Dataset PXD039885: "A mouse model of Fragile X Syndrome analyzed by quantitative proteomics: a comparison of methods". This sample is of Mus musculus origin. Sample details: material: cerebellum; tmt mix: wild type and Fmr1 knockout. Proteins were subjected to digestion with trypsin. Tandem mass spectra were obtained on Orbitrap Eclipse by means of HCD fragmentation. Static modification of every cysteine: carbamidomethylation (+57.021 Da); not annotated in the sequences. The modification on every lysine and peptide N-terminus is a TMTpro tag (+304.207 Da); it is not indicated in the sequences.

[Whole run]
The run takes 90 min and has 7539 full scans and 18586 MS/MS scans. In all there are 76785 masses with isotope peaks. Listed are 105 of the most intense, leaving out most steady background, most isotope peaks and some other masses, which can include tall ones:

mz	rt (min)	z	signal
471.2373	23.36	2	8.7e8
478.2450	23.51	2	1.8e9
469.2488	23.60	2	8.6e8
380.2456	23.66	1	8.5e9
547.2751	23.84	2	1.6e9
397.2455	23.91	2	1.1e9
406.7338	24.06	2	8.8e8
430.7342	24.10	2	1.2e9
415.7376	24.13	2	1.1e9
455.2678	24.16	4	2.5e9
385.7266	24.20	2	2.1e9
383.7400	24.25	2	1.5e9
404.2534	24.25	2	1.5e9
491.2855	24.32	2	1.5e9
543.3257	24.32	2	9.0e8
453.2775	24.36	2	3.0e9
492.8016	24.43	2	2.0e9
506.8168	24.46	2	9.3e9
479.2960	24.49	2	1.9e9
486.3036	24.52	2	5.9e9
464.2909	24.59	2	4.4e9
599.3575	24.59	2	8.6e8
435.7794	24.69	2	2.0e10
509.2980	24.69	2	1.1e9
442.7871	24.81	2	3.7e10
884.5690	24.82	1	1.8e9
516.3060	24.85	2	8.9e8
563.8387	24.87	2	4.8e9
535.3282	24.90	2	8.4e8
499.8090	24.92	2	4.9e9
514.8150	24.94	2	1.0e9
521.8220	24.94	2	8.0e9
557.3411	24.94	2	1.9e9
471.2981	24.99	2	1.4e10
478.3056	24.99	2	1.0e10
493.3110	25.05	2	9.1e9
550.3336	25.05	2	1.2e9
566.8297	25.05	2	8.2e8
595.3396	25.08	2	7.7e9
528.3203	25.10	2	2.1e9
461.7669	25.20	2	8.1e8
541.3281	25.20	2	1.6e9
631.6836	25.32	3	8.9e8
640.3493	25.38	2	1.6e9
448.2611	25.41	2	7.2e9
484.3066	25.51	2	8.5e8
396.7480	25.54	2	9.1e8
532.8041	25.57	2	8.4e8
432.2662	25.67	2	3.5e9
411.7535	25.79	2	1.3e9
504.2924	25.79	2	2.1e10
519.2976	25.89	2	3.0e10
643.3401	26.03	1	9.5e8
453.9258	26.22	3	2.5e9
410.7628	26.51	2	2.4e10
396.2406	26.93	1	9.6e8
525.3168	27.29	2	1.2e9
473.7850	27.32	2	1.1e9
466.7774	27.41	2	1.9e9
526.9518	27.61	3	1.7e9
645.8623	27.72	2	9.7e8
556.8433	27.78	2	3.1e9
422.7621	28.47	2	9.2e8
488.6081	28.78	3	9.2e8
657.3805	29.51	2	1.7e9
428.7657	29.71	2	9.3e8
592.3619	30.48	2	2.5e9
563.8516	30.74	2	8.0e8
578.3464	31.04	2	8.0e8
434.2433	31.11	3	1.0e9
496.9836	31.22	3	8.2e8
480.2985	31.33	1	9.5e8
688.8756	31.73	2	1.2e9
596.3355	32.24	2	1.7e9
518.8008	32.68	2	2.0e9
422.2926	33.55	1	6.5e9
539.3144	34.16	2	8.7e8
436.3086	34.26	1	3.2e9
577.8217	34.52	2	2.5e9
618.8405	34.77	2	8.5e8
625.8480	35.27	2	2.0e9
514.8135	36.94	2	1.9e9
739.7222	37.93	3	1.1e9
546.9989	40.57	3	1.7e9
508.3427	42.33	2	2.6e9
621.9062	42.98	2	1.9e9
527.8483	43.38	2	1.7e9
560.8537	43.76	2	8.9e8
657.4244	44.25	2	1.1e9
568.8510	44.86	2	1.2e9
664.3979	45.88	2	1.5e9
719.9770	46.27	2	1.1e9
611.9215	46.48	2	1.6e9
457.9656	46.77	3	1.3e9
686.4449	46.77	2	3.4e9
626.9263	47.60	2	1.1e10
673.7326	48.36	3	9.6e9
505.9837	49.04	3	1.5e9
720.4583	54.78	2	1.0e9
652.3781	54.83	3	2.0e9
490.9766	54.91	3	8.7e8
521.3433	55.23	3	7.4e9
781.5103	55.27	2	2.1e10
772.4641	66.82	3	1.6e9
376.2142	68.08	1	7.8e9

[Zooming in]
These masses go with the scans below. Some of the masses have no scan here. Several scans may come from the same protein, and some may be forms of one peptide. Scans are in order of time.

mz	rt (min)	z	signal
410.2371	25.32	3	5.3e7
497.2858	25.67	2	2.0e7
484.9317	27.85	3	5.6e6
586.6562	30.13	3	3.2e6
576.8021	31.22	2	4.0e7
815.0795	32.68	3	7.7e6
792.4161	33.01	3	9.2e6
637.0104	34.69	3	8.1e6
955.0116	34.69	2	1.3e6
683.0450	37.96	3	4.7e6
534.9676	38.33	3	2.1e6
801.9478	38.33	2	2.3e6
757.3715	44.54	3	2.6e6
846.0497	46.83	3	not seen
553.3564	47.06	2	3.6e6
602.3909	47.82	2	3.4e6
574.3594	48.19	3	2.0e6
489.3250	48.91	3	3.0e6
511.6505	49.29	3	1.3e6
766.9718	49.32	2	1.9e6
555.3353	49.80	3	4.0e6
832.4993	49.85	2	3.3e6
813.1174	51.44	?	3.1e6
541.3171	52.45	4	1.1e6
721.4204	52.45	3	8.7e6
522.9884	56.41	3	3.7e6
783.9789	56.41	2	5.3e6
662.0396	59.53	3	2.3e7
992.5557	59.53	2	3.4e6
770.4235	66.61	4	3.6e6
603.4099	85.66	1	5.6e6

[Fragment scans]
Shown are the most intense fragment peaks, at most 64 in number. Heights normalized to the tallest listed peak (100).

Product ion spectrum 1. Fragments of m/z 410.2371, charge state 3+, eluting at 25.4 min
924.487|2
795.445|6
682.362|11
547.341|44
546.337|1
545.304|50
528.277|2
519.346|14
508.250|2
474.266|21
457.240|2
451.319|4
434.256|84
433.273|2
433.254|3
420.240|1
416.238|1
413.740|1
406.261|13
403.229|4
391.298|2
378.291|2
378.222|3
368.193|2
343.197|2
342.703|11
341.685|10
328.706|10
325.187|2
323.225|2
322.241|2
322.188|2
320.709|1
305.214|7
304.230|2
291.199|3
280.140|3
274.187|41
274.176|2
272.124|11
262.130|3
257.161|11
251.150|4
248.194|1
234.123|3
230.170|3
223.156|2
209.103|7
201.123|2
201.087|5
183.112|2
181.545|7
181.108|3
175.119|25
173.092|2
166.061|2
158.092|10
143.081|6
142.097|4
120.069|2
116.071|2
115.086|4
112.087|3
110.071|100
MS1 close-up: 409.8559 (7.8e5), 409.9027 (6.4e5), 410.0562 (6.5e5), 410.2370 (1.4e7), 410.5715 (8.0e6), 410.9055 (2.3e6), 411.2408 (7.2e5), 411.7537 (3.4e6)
Candidate sequences:
* ELHAAEVR [0.99]
Annotated peaks:
ion	m/z
y(1)	175.119
y(2)	274.187
y(3)	403.229
y(4)	474.266
y(5)	545.304
y(6)	682.362
y(6)^2	341.685
y(7)	795.445
b(1)	434.256
b(2)	547.341
b(3)^2	342.703
b(4)^2	378.222
b(5)^2	413.740
y(1)-NH3	158.092
y(2)-NH3	257.161
y(4)-NH3	457.240
y(5)-NH3	528.277
a(1)	406.261
a(2)	519.346
int(AA-CO)	115.086
int(AA)	143.081
int(AE-CO)	173.092
int(HA-CO)	181.108
int(AE)	201.087
int(HA)	209.103
int(LH-CO)	223.156
int(LH)	251.150
int(AAE)	272.124
int(HAA)	280.140
int(LHA)	322.188
imm. H	110.071
imm. R-NH3	112.087
cleaved tag	305.214

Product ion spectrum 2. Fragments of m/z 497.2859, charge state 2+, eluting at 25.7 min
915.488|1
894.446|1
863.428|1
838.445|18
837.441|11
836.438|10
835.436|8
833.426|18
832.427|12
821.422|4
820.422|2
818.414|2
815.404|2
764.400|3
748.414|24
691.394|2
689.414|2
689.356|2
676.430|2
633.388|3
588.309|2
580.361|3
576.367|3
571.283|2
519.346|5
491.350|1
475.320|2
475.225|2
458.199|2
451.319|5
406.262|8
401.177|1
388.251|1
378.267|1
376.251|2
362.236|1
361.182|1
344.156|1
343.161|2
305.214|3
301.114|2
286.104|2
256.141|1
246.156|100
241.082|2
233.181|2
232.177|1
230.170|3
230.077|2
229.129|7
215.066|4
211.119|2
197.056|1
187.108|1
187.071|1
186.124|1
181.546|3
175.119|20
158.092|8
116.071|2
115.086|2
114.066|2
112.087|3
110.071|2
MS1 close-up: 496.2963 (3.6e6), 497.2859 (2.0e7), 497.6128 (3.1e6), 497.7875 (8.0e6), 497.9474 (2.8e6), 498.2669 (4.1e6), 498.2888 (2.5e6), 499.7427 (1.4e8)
Candidate sequences:
* TLGGDAR [0.98]
Annotated peaks:
ion	m/z
y(1)	175.119
y(2)	246.156
y(3)	361.182
y(5)	475.225
y(6)	588.309
b(1)	406.262
b(2)	519.346
b(3)	576.367
b(4)	633.388
b(5)	748.414
y(1)-NH3	158.092
y(2)-NH3	229.129
y(3)-NH3	344.156
y(4)-NH3	401.177
y(5)-NH3	458.199
y(6)-NH3	571.283
a(1)	378.267
a(2)	491.350
int(DA)	187.071
int(GGD)	230.077
int(GGDA)	301.114
int(LGGD)	343.161
imm. R-NH3	112.087
cleaved tag	305.214

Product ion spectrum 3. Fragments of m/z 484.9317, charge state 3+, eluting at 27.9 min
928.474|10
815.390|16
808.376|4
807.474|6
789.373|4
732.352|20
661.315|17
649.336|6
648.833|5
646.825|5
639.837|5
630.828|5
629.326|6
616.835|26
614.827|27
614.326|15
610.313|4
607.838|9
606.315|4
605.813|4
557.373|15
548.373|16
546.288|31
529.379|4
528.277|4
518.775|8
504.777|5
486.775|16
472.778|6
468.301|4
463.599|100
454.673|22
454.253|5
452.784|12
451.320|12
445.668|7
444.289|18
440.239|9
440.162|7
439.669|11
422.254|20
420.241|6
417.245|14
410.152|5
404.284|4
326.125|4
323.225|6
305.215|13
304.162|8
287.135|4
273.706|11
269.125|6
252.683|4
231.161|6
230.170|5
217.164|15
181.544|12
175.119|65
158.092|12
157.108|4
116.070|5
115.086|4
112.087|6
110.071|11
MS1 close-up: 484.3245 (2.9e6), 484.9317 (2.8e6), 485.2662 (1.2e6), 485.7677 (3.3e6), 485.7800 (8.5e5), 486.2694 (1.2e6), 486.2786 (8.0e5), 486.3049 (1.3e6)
Candidate sequences:
* RLM(+15.99)ADELER [0.99]
Annotated peaks:
ion	m/z
y(1)	175.119
y(2)	304.162
y(3)	417.245
y(4)	546.288
y(5)	661.315
y(6)	732.352
b(1)^2	231.161
b(5)^2	454.253
b(6)^2	518.775
b(8)^2	639.837
y(1)-H2O	157.108
y(1)-NH3	158.092
y(2)-NH3	287.135
y(4)-H2O	528.277
y(7)-CH4SO	815.390
y(8)-CH4SO	928.474
b(2)-NH3	557.373
b(8)-H2O^2	630.828
parent-CH4SO^3	463.599
imm. R-NH3	112.087
cleaved tag	305.215

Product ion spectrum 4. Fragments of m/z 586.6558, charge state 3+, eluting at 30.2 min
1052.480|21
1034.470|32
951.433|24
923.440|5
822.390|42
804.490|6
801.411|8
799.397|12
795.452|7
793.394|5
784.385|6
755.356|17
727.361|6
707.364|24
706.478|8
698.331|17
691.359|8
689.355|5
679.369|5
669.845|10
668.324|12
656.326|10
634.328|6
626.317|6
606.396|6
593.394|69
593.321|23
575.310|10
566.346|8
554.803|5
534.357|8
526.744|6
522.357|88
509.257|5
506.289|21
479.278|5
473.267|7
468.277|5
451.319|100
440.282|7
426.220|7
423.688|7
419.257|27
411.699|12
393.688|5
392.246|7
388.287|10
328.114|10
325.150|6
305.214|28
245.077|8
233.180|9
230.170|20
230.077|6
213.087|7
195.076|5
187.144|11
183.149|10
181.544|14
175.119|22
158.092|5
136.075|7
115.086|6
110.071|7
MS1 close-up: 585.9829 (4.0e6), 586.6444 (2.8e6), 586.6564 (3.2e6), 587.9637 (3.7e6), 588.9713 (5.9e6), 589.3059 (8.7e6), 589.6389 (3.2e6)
Candidate sequences:
* NSSNDETIAAK [0.99]
Annotated peaks:
ion	m/z
y(1)	451.319
y(2)	522.357
y(3)	593.394
y(4)	706.478
b(1)	419.257
b(2)	506.289
b(3)	593.321
b(4)	707.364
b(5)	822.390
b(6)	951.433
b(7)	1052.480
b(3)-H2O	575.310
b(4)-H2O	689.355
b(7)-H2O	1034.470
a(4)	679.369
a(6)	923.440
int(ND)	230.077
int(DE)	245.077
cleaved tag	305.214

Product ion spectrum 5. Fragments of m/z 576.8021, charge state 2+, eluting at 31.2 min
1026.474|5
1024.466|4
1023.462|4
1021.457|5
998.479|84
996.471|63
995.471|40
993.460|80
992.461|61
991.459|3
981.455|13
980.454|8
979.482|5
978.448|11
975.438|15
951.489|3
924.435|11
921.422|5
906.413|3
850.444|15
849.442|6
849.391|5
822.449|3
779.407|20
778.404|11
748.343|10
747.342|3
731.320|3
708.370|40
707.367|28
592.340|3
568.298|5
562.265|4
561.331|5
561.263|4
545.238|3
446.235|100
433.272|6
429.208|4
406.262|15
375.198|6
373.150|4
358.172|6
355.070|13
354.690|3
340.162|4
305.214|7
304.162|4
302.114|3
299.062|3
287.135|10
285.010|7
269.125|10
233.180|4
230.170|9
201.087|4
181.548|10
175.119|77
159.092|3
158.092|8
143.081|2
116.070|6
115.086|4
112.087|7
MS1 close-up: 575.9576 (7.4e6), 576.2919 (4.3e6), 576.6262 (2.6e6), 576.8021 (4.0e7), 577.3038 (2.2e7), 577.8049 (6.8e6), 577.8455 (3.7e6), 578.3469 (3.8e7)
Candidate sequences:
* TWDAAER [0.99]
Annotated peaks:
ion	m/z
y(1)	175.119
y(2)	304.162
y(3)	375.198
y(4)	446.235
y(5)	561.263
y(6)	747.342
b(1)	406.262
b(2)	592.340
b(3)	707.367
b(4)	778.404
b(5)	849.442
y(1)-NH3	158.092
y(2)-NH3	287.135
y(3)-NH3	358.172
y(4)-NH3	429.208
int(WDA)	373.150
imm. R-NH3	112.087
imm. W	159.092
cleaved tag	305.214

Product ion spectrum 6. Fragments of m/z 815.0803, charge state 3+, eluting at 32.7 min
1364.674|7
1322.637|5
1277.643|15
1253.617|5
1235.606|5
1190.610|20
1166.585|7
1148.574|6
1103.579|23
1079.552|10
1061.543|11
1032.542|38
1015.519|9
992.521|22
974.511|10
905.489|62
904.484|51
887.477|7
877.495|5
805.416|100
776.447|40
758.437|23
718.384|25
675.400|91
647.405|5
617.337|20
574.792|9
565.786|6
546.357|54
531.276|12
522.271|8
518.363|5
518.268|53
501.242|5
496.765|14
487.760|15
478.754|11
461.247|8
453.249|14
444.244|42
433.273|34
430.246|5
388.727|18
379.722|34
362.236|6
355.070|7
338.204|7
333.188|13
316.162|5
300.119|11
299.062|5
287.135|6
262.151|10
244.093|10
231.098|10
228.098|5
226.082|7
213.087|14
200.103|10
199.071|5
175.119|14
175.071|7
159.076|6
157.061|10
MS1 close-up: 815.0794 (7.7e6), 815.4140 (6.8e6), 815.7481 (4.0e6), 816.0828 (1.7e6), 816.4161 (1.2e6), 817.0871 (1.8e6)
Candidate sequences:
* GALETESSSSSAQVSTVGQASR [0.99]
Annotated peaks:
ion	m/z
y(1)	175.119
y(2)	262.151
y(3)	333.188
y(4)	461.247
y(5)	518.268
y(6)	617.337
y(7)	718.384
y(8)	805.416
y(9)	904.484
y(10)	1032.542
y(11)	1103.579
y(12)	1190.610
y(13)	1277.643
y(14)	1364.674
b(1)	362.236
b(2)	433.273
b(3)	546.357
b(4)	675.400
b(5)	776.447
b(6)	905.489
b(7)	992.521
b(8)	1079.552
b(9)	1166.585
b(10)	1253.617
y(3)-NH3	316.162
y(5)-NH3	501.242
y(10)-NH3	1015.519
b(5)-H2O	758.437
b(6)-H2O	887.477
b(7)-H2O	974.511
b(8)-H2O	1061.543
b(9)-H2O	1148.574
b(10)-H2O	1235.606
b(11)-H2O	1322.637
a(3)	518.363
a(4)	647.405
a(6)	877.495
int(SS-H2O)	157.061
int(SA)	159.076
int(SS)	175.071
int(AQ)	200.103
int(ET-H2O)	213.087
int(ET)	231.098
int(SAQ)	287.135

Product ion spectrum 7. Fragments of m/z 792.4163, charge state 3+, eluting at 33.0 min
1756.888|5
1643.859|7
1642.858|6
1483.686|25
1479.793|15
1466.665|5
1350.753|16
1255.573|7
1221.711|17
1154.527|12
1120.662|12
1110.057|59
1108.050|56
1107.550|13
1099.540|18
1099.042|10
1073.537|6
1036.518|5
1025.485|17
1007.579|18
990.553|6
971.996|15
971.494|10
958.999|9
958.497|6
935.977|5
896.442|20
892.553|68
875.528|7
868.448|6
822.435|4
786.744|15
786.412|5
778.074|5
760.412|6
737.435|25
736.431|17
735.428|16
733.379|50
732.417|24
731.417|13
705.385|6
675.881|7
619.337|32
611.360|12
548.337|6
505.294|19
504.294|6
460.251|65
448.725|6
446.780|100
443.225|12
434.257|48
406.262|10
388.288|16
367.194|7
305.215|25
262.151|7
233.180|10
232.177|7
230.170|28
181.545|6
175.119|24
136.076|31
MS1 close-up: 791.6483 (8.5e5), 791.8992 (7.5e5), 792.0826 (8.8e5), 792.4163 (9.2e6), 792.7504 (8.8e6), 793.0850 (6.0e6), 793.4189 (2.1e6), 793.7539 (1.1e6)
Candidate sequences:
* EANNYEETLDKPTSR [0.99]
Annotated peaks:
ion	m/z
y(1)	175.119
y(2)	262.151
y(4)	460.251
y(5)	892.553
y(5)^2	446.780
y(6)	1007.579
y(6)^2	504.294
y(7)	1120.662
y(8)	1221.711
y(8)^2	611.360
y(9)	1350.753
y(9)^2	675.881
y(10)	1479.793
y(11)	1642.858
y(12)	1756.888
y(13)^2	935.977
y(14)^2	971.494
b(1)	434.257
b(2)	505.294
b(3)	619.337
b(4)	733.379
b(5)	896.442
b(6)	1025.485
b(7)	1154.527
b(8)	1255.573
b(10)	1483.686
b(11)^2	958.497
y(4)-NH3	443.225
y(5)-NH3	875.528
y(6)-NH3	990.553
b(10)-NH3	1466.665
a(1)	406.262
a(4)	705.385
a(5)	868.448
parent-H2O^3	786.412
parent-NH3^3	786.744
int(DK)	548.337
imm. Y	136.076
cleaved tag	305.215
b(11)^2 iso1	958.999
y(14)^2 iso1	971.996
y(11) iso1	1643.859

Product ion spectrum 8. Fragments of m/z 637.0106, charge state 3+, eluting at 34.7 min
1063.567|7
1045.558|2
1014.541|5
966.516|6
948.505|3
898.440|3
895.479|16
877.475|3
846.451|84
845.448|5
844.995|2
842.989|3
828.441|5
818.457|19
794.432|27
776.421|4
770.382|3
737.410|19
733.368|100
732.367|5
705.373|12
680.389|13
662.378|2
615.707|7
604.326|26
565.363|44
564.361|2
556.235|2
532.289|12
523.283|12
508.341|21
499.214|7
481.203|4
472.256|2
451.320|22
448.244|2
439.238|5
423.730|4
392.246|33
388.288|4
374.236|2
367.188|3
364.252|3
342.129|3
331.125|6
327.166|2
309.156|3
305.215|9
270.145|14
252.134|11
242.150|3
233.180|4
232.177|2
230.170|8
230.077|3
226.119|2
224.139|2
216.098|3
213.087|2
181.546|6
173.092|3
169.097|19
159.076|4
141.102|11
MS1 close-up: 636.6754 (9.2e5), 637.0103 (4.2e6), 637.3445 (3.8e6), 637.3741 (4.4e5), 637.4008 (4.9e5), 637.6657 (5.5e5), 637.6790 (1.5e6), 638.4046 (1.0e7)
Candidate sequences:
* SPDELPATGGDGGK [0.99]
Annotated peaks:
ion	m/z
y(1)	451.320
y(2)	508.341
y(3)	565.363
y(4)	680.389
y(5)	737.410
y(6)	794.432
y(7)	895.479
y(7)^2	448.244
y(8)	966.516
y(9)	1063.567
y(9)^2	532.289
b(1)	392.246
b(3)	604.326
b(4)	733.368
b(5)	846.451
b(7)	1014.541
y(4)-H2O	662.378
y(6)-H2O	776.421
y(7)-H2O	877.475
y(7)-H2O^2	439.238
y(8)-H2O	948.505
y(9)-H2O	1045.558
y(9)-H2O^2	523.283
b(5)-H2O	828.441
a(1)	364.252
a(4)	705.373
a(5)	818.457
int(PA-CO)	141.102
int(TG)	159.076
int(PA)	169.097
int(AT)	173.092
int(PD)	213.087
int(TGG)	216.098
int(GGD)	230.077
int(PAT-H2O)	252.134
int(PAT)	270.145
int(PATG)	327.166
int(TGGD)	331.125
int(PDE)	342.129
int(PATGGD)	499.214
cleaved tag	305.215

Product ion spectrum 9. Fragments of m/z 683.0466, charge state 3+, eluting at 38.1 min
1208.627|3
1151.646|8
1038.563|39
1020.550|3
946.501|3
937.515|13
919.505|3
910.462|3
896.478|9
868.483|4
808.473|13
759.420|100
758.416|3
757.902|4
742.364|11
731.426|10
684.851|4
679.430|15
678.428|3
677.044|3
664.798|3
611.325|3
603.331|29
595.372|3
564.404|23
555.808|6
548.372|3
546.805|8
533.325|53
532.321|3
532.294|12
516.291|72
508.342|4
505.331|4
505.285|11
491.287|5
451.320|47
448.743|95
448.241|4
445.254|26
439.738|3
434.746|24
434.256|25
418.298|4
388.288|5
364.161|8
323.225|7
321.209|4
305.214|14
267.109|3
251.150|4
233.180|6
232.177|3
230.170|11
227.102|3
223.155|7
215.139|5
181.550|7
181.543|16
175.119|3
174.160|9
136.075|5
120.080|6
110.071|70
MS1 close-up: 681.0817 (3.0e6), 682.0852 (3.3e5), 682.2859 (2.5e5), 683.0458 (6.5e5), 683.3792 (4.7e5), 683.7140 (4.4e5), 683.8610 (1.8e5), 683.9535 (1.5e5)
Candidate sequences:
* EVPEHITEEDLK [0.99]
Annotated peaks:
ion	m/z
y(1)	451.320
y(2)	564.404
y(3)	679.430
y(4)	808.473
y(5)	937.515
y(6)	1038.563
y(7)	1151.646
y(10)^2	757.902
b(1)	434.256
b(2)	533.325
b(4)	759.420
b(5)	896.478
b(5)^2	448.743
b(6)^2	505.285
b(7)^2	555.808
b(9)^2	684.851
b(10)^2	742.364
y(5)-H2O	919.505
y(6)-H2O	1020.550
b(5)-H2O^2	439.738
b(7)-H2O^2	546.805
b(8)-H2O^2	611.325
a(2)	505.331
a(4)	731.426
a(5)	868.483
parent-H2O^3	677.044
int(IT)	215.139
int(HI-CO)	223.155
int(PE)	227.102
int(HI)	251.150
int(EH)	267.109
int(PEH)	364.161
imm. H	110.071
cleaved tag	305.214

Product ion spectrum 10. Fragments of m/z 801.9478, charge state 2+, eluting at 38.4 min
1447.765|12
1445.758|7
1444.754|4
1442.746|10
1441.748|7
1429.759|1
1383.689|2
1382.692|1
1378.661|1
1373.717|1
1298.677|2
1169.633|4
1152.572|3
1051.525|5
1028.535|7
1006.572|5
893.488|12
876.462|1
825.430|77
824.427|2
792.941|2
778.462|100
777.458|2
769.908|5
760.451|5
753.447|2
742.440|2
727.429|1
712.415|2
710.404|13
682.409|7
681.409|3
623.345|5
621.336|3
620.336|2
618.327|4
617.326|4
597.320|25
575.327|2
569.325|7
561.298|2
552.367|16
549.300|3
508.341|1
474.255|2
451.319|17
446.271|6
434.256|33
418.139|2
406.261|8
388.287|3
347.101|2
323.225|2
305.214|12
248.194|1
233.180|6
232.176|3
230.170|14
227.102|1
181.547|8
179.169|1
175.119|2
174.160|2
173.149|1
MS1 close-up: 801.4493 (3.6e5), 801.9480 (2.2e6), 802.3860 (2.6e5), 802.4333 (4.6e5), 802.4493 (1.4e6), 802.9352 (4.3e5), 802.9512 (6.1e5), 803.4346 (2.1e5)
Candidate sequences:
* EYIDPETK [0.99]
Annotated peaks:
ion	m/z
y(1)	451.319
y(2)	552.367
y(3)	681.409
y(4)	778.462
y(5)	893.488
y(6)	1006.572
y(7)	1169.633
b(1)	434.256
b(2)	597.320
b(3)	710.404
b(4)	825.430
b(6)	1051.525
b(7)	1152.572
y(4)-H2O	760.451
y(5)-NH3	876.462
a(1)	406.261
a(2)	569.325
a(3)	682.409
parent-H2O^2	792.941
int(PE)	227.102
cleaved tag	305.214

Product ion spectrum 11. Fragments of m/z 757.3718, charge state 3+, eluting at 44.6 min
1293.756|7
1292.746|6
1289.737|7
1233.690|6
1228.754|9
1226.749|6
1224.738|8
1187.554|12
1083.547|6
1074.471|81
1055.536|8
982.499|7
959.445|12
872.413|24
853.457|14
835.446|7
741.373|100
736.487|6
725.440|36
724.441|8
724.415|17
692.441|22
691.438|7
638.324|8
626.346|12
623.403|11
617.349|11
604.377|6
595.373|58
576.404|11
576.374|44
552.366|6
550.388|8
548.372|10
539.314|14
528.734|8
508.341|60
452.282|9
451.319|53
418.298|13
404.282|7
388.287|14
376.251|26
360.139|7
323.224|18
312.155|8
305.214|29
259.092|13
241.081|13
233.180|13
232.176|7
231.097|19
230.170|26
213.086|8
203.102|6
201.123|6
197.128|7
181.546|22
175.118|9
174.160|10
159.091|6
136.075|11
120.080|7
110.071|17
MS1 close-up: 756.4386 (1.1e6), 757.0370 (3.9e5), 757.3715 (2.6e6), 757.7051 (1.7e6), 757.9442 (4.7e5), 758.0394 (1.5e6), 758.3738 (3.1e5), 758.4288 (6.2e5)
Candidate sequences:
* AYSDMSDLTEEESGK [0.99]
Annotated peaks:
ion	m/z
y(1)	451.319
y(2)	508.341
y(3)	595.373
y(4)	724.415
y(5)	853.457
y(6)	982.499
y(7)	1083.547
b(1)	376.251
b(2)	539.314
b(3)	626.346
b(4)	741.373
b(5)	872.413
b(6)	959.445
b(7)	1074.471
b(8)	1187.554
y(5)-H2O	835.446
int(TE-CO)	203.102
int(TE-H2O)	213.086
int(TE)	231.097
int(EE-H2O)	241.081
int(EE)	259.092
int(TEE)	360.139
imm. Y	136.075
cleaved tag	305.214

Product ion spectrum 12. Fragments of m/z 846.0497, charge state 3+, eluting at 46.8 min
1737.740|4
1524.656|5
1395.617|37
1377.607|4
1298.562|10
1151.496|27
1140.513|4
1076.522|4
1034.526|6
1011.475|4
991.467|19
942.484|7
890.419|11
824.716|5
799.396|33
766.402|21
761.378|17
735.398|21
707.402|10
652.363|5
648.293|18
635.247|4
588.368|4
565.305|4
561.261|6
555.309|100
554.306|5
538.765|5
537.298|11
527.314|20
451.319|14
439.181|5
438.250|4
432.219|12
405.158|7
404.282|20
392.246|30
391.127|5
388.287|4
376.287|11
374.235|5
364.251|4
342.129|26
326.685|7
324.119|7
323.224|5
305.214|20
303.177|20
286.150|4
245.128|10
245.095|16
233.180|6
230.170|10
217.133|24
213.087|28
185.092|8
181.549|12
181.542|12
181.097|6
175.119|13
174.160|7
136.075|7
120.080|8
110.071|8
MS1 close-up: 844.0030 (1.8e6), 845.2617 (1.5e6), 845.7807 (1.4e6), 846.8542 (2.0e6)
Candidate sequences:
* SYPM(+15.99)PDEPFCTELSEEQR selected as M+1 [0.99]
Annotated peaks:
ion	m/z
y(1)	175.119
y(2)	303.177
y(3)	432.219
y(4)	561.261
y(5)	648.293
y(6)	761.378
y(7)	890.419
y(8)	991.467
y(9)	1151.496
y(10)	1298.562
y(11)	1395.617
y(12)	1524.656
b(1)	392.246
b(2)	555.309
b(3)	652.363
b(4)	799.396
b(6)	1011.475
b(7)	1140.513
y(2)-NH3	286.150
y(11)-H2O	1377.607
b(2)-H2O	537.298
b(4)-CH4SO	735.398
b(7)-CH4SO	1076.522
a(1)	364.251
a(2)	527.314
int(PD-CO)	185.092
int(PD)	213.087
int(PF-CO)	217.133
int(PM(+15.99))	245.095
int(PF)	245.128
int(PDE-H2O)	324.119
int(PDE)	342.129
int(CTE)	391.127
int(PFC)	405.158
int(PDEP)	439.181
int(PFCTE)	635.247
imm. F	120.080
imm. Y	136.075
cleaved tag	305.214

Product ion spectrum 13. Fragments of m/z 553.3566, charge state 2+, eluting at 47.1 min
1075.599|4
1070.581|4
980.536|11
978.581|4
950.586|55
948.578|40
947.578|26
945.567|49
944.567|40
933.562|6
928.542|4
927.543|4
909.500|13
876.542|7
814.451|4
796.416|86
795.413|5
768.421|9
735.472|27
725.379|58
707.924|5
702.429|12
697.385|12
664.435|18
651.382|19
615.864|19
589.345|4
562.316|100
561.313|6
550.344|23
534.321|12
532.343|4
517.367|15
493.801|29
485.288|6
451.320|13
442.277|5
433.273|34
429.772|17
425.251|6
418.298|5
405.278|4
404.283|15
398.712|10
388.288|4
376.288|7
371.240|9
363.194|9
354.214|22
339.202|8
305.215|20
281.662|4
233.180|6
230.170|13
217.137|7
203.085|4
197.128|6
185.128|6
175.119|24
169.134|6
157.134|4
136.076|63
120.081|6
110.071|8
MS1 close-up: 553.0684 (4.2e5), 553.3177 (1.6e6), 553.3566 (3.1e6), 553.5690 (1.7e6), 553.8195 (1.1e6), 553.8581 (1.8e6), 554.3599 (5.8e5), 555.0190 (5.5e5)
Candidate sequences:
* VLFAPVR [0.99]
Annotated peaks:
ion	m/z
y(1)	175.119
y(3)	371.240
y(4)	442.277
y(5)	589.345
y(6)	702.429
b(1)	404.283
b(2)	517.367
b(3)	664.435
b(4)	735.472
y(3)-NH3	354.214
y(4)-NH3	425.251
a(1)	376.288
imm. F	120.081
cleaved tag	305.215

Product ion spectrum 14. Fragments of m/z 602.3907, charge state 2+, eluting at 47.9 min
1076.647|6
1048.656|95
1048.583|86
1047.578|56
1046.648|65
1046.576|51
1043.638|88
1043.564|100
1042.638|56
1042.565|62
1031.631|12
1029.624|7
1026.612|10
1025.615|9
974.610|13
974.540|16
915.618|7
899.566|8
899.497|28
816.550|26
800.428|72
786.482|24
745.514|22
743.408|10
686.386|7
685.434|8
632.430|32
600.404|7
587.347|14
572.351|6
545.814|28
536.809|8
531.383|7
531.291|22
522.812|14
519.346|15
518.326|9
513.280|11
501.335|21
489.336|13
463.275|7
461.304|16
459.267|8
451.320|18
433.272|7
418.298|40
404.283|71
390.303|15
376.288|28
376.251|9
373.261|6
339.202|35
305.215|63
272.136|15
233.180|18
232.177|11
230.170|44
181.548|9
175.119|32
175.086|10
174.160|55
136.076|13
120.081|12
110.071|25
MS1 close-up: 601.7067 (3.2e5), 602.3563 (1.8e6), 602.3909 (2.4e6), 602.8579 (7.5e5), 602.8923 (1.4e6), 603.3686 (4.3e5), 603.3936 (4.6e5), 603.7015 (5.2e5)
Candidate sequences:
* LTILAVNR [0.99]
Annotated peaks:
ion	m/z
y(1)	175.119
y(4)	459.267
y(5)	572.351
y(6)	685.434
y(7)	786.482
b(1)	418.298
b(2)	519.346
b(3)	632.430
b(4)	745.514
b(5)	816.550
b(6)	915.618
y(2)-NH3	272.136
b(2)-H2O	501.335
a(1)	390.303
cleaved tag	305.215

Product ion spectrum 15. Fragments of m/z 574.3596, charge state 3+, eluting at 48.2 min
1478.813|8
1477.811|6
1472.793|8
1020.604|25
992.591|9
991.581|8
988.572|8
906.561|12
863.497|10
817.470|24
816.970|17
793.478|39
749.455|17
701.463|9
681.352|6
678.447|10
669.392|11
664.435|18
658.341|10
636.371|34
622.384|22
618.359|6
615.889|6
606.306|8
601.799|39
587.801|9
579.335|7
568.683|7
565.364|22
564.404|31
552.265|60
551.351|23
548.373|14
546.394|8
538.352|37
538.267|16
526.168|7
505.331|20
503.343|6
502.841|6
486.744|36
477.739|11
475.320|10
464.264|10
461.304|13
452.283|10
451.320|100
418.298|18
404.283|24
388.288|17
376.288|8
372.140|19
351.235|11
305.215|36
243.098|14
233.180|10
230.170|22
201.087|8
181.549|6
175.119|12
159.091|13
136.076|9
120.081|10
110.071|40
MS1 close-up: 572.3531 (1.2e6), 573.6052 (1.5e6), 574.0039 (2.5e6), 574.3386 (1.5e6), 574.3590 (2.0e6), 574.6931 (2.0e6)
Candidate sequences:
* VFIELNHIK [0.99]
Annotated peaks:
ion	m/z
y(1)	451.320
y(2)	564.404
y(3)	701.463
y(3)^2	351.235
b(1)	404.283
b(2)	551.351
b(3)	664.435
b(4)	793.478
b(5)	906.561
b(6)	1020.604
b(7)^2	579.335
y(2)-H2O	546.394
a(1)	376.288
parent-NH3^3	568.683
imm. H	110.071
imm. F	120.081
cleaved tag	305.215

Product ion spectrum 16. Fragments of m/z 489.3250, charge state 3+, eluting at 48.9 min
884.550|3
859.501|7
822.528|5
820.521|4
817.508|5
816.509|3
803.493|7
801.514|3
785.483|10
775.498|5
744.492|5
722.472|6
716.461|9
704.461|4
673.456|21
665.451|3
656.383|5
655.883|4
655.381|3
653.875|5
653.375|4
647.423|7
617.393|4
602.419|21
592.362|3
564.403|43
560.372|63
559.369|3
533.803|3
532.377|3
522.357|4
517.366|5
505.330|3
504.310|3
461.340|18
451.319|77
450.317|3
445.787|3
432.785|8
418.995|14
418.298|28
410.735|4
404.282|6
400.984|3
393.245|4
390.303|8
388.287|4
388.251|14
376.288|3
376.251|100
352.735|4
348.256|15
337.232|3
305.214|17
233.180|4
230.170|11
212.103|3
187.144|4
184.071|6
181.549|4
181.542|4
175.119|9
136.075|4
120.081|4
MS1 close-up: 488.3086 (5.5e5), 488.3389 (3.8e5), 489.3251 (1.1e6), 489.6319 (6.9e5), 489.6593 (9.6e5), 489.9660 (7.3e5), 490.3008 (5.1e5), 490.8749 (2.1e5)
Candidate sequences:
* ALINSVIK [0.99]
Annotated peaks:
ion	m/z
y(1)	451.319
y(2)	564.403
b(1)	376.251
b(3)	602.419
b(4)	716.461
b(5)	803.493
b(5)-H2O	785.483
b(6)-H2O	884.550
a(1)	348.256
a(2)	461.340
a(5)	775.498
cleaved tag	305.214

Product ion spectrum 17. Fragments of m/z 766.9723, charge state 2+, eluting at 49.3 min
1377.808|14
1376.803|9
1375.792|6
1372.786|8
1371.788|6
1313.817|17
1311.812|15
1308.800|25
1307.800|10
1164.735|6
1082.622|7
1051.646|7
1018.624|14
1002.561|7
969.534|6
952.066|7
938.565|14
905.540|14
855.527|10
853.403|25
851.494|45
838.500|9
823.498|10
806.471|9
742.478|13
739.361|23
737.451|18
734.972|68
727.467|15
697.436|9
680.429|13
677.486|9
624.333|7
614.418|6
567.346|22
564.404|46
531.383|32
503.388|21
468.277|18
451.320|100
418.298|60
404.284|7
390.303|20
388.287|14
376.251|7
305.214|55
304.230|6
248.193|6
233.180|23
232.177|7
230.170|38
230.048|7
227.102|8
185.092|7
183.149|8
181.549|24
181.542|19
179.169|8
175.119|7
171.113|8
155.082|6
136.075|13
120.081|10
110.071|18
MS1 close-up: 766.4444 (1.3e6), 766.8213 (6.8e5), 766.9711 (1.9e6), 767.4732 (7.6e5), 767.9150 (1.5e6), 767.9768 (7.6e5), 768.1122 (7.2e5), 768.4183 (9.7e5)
Candidate sequences:
* LIM(+15.99)QYLK [0.99]
Annotated peaks:
ion	m/z
y(1)	451.320
y(2)	564.404
y(3)	727.467
y(4)	855.527
y(5)	1002.561
b(1)	418.298
b(2)	531.383
b(4)	806.471
b(5)	969.534
b(6)	1082.622
y(4)-NH3	838.500
y(5)-CH4SO	938.565
y(6)-CH4SO	1051.646
b(3)-CH4SO	614.418
b(4)-CH4SO	742.478
b(5)-CH4SO	905.540
b(6)-CH4SO	1018.624
a(1)	390.303
a(2)	503.388
parent-CH4SO^2	734.972
imm. Y	136.075
cleaved tag	305.214

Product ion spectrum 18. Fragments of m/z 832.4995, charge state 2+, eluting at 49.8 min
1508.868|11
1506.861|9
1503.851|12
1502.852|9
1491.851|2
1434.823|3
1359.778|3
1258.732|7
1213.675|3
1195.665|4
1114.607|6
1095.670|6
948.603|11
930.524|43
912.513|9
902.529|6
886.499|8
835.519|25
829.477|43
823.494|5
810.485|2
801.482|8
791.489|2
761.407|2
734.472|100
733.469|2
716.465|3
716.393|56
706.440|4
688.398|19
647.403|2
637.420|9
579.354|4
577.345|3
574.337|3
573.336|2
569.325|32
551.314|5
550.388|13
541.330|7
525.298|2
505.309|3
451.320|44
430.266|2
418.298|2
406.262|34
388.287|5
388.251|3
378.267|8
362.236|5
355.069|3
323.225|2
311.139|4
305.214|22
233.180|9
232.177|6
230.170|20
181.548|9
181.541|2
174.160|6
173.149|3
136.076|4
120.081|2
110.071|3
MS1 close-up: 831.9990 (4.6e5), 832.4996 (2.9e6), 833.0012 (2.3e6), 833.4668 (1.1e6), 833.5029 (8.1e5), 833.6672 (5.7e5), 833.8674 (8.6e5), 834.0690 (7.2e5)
Candidate sequences:
* TYFLTPSVK [0.99]
Annotated peaks:
ion	m/z
y(1)	451.320
y(2)	550.388
y(3)	637.420
y(4)	734.472
y(5)	835.519
y(6)	948.603
y(7)	1095.670
y(8)	1258.732
b(1)	406.262
b(2)	569.325
b(3)	716.393
b(4)	829.477
b(5)	930.524
b(7)	1114.607
b(8)	1213.675
y(4)-H2O	716.465
b(2)-H2O	551.314
b(5)-H2O	912.513
b(8)-H2O	1195.665
a(1)	378.267
a(2)	541.330
a(3)	688.398
a(4)	801.482
a(5)	902.529
parent-H2O^2	823.494
int(YF)	311.139
imm. F	120.081
imm. Y	136.076
cleaved tag	305.214

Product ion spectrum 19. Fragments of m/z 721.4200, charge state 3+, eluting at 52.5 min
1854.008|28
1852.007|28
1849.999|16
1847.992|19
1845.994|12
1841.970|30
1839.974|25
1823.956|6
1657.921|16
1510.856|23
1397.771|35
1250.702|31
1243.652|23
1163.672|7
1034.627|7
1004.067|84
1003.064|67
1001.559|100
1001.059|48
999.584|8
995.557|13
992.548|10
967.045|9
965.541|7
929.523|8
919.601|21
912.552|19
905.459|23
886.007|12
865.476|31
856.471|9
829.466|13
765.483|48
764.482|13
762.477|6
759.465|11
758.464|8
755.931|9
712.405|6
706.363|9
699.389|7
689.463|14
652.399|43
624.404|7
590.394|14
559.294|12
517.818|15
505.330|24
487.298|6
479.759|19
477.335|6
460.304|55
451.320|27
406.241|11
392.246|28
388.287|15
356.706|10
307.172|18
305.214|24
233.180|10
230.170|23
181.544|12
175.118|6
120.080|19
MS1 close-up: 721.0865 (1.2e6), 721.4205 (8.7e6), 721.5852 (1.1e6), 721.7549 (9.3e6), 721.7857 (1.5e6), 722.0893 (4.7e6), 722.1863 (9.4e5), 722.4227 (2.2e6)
Candidate sequences:
* SLFLFSEDNVVRK [0.99]
Annotated peaks:
ion	m/z
y(1)	451.320
y(5)	919.601
y(5)^2	460.304
y(6)	1034.627
y(6)^2	517.818
y(7)	1163.672
y(8)	1250.702
y(9)	1397.771
y(9)^2	699.389
y(10)	1510.856
y(10)^2	755.931
y(11)	1657.921
y(11)^2	829.466
y(12)^2	886.007
b(1)	392.246
b(2)	505.330
b(3)	652.399
b(4)	765.483
b(5)	912.552
b(6)	999.584
b(8)	1243.652
b(12)^2	856.471
y(2)-NH3	590.394
y(3)-NH3	689.463
a(2)	477.335
a(3)	624.404
imm. F	120.080
cleaved tag	305.214

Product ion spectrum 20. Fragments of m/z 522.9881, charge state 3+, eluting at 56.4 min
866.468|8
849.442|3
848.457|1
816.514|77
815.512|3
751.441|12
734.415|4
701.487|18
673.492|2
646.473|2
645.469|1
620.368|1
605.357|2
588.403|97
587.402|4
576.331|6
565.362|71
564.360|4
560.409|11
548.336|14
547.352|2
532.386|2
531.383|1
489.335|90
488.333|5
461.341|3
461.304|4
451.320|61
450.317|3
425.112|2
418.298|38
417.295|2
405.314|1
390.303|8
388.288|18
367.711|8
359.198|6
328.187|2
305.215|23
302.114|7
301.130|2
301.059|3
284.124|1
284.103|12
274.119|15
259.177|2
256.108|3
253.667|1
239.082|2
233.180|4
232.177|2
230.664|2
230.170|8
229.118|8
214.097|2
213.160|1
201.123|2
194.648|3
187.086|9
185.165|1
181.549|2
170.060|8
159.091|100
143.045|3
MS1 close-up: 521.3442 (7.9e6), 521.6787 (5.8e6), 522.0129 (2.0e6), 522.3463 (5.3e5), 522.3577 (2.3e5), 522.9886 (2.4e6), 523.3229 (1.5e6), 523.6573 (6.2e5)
Candidate sequences:
* LAVLDWNK [0.99]
Annotated peaks:
ion	m/z
y(1)	451.320
y(2)	565.362
y(3)	751.441
y(4)	866.468
b(1)	418.298
b(2)	489.335
b(3)	588.403
b(4)	701.487
b(5)	816.514
y(2)-H2O	547.352
y(2)-NH3	548.336
y(3)-NH3	734.415
y(3)-NH3^2	367.711
y(4)-H2O	848.457
y(4)-NH3	849.442
a(1)	390.303
a(2)	461.341
a(3)	560.409
a(4)	673.492
int(VL-CO)	185.165
int(LD-CO)	201.123
int(VL)	213.160
int(LD)	229.118
int(DW-CO)	274.119
int(WN)	301.130
int(DW)	302.114
int(VLD)	328.187
imm. W	159.091
cleaved tag	305.215

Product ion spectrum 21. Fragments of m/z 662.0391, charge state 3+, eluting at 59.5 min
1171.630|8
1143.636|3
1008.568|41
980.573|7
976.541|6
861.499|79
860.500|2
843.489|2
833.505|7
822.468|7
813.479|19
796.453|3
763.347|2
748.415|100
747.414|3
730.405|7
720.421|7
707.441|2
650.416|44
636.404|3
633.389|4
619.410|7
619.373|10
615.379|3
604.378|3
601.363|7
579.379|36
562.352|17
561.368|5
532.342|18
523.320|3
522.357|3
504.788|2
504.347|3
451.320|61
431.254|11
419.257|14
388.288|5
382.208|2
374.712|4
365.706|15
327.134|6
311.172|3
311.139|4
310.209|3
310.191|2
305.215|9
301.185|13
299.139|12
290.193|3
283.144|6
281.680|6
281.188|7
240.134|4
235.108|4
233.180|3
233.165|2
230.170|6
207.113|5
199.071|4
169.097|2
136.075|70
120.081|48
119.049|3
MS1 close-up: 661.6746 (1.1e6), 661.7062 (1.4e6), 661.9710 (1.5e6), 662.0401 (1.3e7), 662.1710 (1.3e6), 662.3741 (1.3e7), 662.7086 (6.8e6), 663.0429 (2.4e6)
Candidate sequences:
* NISELFYYAQK [0.99]
Annotated peaks:
ion	m/z
y(1)	451.320
y(2)	579.379
y(2)^2	290.193
y(3)	650.416
y(4)	813.479
y(5)	976.541
b(1)	419.257
b(2)	532.342
b(3)	619.373
b(4)	748.415
b(5)	861.499
b(6)	1008.568
b(7)	1171.630
y(2)-H2O	561.368
y(2)-NH3	562.352
y(2)-NH3^2	281.680
y(3)-NH3	633.389
y(4)-NH3	796.453
b(3)-H2O	601.363
b(4)-H2O	730.405
b(5)-H2O	843.489
a(2)	504.347
a(4)	720.421
a(5)	833.505
a(6)	980.573
a(7)	1143.636
int(YA-CO)	207.113
int(YA)	235.108
int(FY-CO)	283.144
int(YY-CO)	299.139
int(FY)	311.139
int(YY)	327.134
imm. F	120.081
imm. Y	136.075
cleaved tag	305.215

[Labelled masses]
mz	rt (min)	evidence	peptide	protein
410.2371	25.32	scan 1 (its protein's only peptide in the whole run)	ELHAAEVR	Stmn3 (rests on one peptide)
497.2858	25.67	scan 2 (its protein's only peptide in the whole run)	TLGGDAR	Usp10 (rests on one peptide)
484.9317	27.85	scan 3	RLM(+15.99)ADELER	Diaph1
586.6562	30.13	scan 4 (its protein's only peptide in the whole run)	NSSNDETIAAK	Sgsm3 (rests on one peptide)
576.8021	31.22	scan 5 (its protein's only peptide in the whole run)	TWDAAER	Vcan (rests on one peptide)
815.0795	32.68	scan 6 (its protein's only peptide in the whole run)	GALETESSSSSAQVSTVGQASR	Tnrc6b (rests on one peptide)
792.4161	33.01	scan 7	EANNYEETLDKPTSR	Scg3
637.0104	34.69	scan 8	SPDELPATGGDGGK	Diaph1
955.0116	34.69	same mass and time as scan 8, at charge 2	SPDELPATGGDGGK	Diaph1
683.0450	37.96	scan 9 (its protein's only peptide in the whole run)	EVPEHITEEDLK	Trmt10c (rests on one peptide)
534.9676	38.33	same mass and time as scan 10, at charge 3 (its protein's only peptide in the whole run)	EYIDPETK	Csnk1g2 (or a close relative) (rests on one peptide)
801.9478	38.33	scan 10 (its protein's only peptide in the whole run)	EYIDPETK	Csnk1g2 (or a close relative) (rests on one peptide)
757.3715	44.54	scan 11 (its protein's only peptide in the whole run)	AYSDMSDLTEEESGK	Rmdn3 (rests on one peptide)
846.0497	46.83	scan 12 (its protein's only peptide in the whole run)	SYPM(+15.99)PDEPFCTELSEEQR selected as M+1	Cox4i2 (rests on one peptide)
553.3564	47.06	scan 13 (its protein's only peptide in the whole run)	VLFAPVR	Mvp (rests on one peptide)
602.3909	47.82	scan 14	LTILAVNR	Lyst
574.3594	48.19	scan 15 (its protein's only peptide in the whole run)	VFIELNHIK	Madd (or a close relative) (rests on one peptide)
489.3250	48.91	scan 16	ALINSVIK	Lyst
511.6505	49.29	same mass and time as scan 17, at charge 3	LIM(+15.99)QYLK	Smu1
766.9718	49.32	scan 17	LIM(+15.99)QYLK	Smu1
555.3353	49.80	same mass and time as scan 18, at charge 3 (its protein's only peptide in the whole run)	TYFLTPSVK	Gnl1 (rests on one peptide)
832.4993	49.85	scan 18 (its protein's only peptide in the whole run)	TYFLTPSVK	Gnl1 (rests on one peptide)
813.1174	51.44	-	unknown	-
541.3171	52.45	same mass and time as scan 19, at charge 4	SLFLFSEDNVVRK	Cacna1a
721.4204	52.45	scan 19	SLFLFSEDNVVRK	Cacna1a
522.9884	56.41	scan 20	LAVLDWNK	Sat2
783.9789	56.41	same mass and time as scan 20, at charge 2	LAVLDWNK	Sat2
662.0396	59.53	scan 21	NISELFYYAQK	Rhot1 (or a close relative)
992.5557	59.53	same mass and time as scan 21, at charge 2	NISELFYYAQK	Rhot1 (or a close relative)
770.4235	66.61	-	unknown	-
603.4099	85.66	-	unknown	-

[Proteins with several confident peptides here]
- Scans 3 and 8: 2 peptides of Protein diaphanous homolog 1 (Diaph1, Q5DTQ4). These scans cover residues 43-56 and 64-72 of its 1285 residues.
- Scans 14 and 16: 2 peptides of Lysosomal-trafficking regulator (Lyst, P97412). These scans cover residues 471-478 and 2633-2640 of its 3788 residues.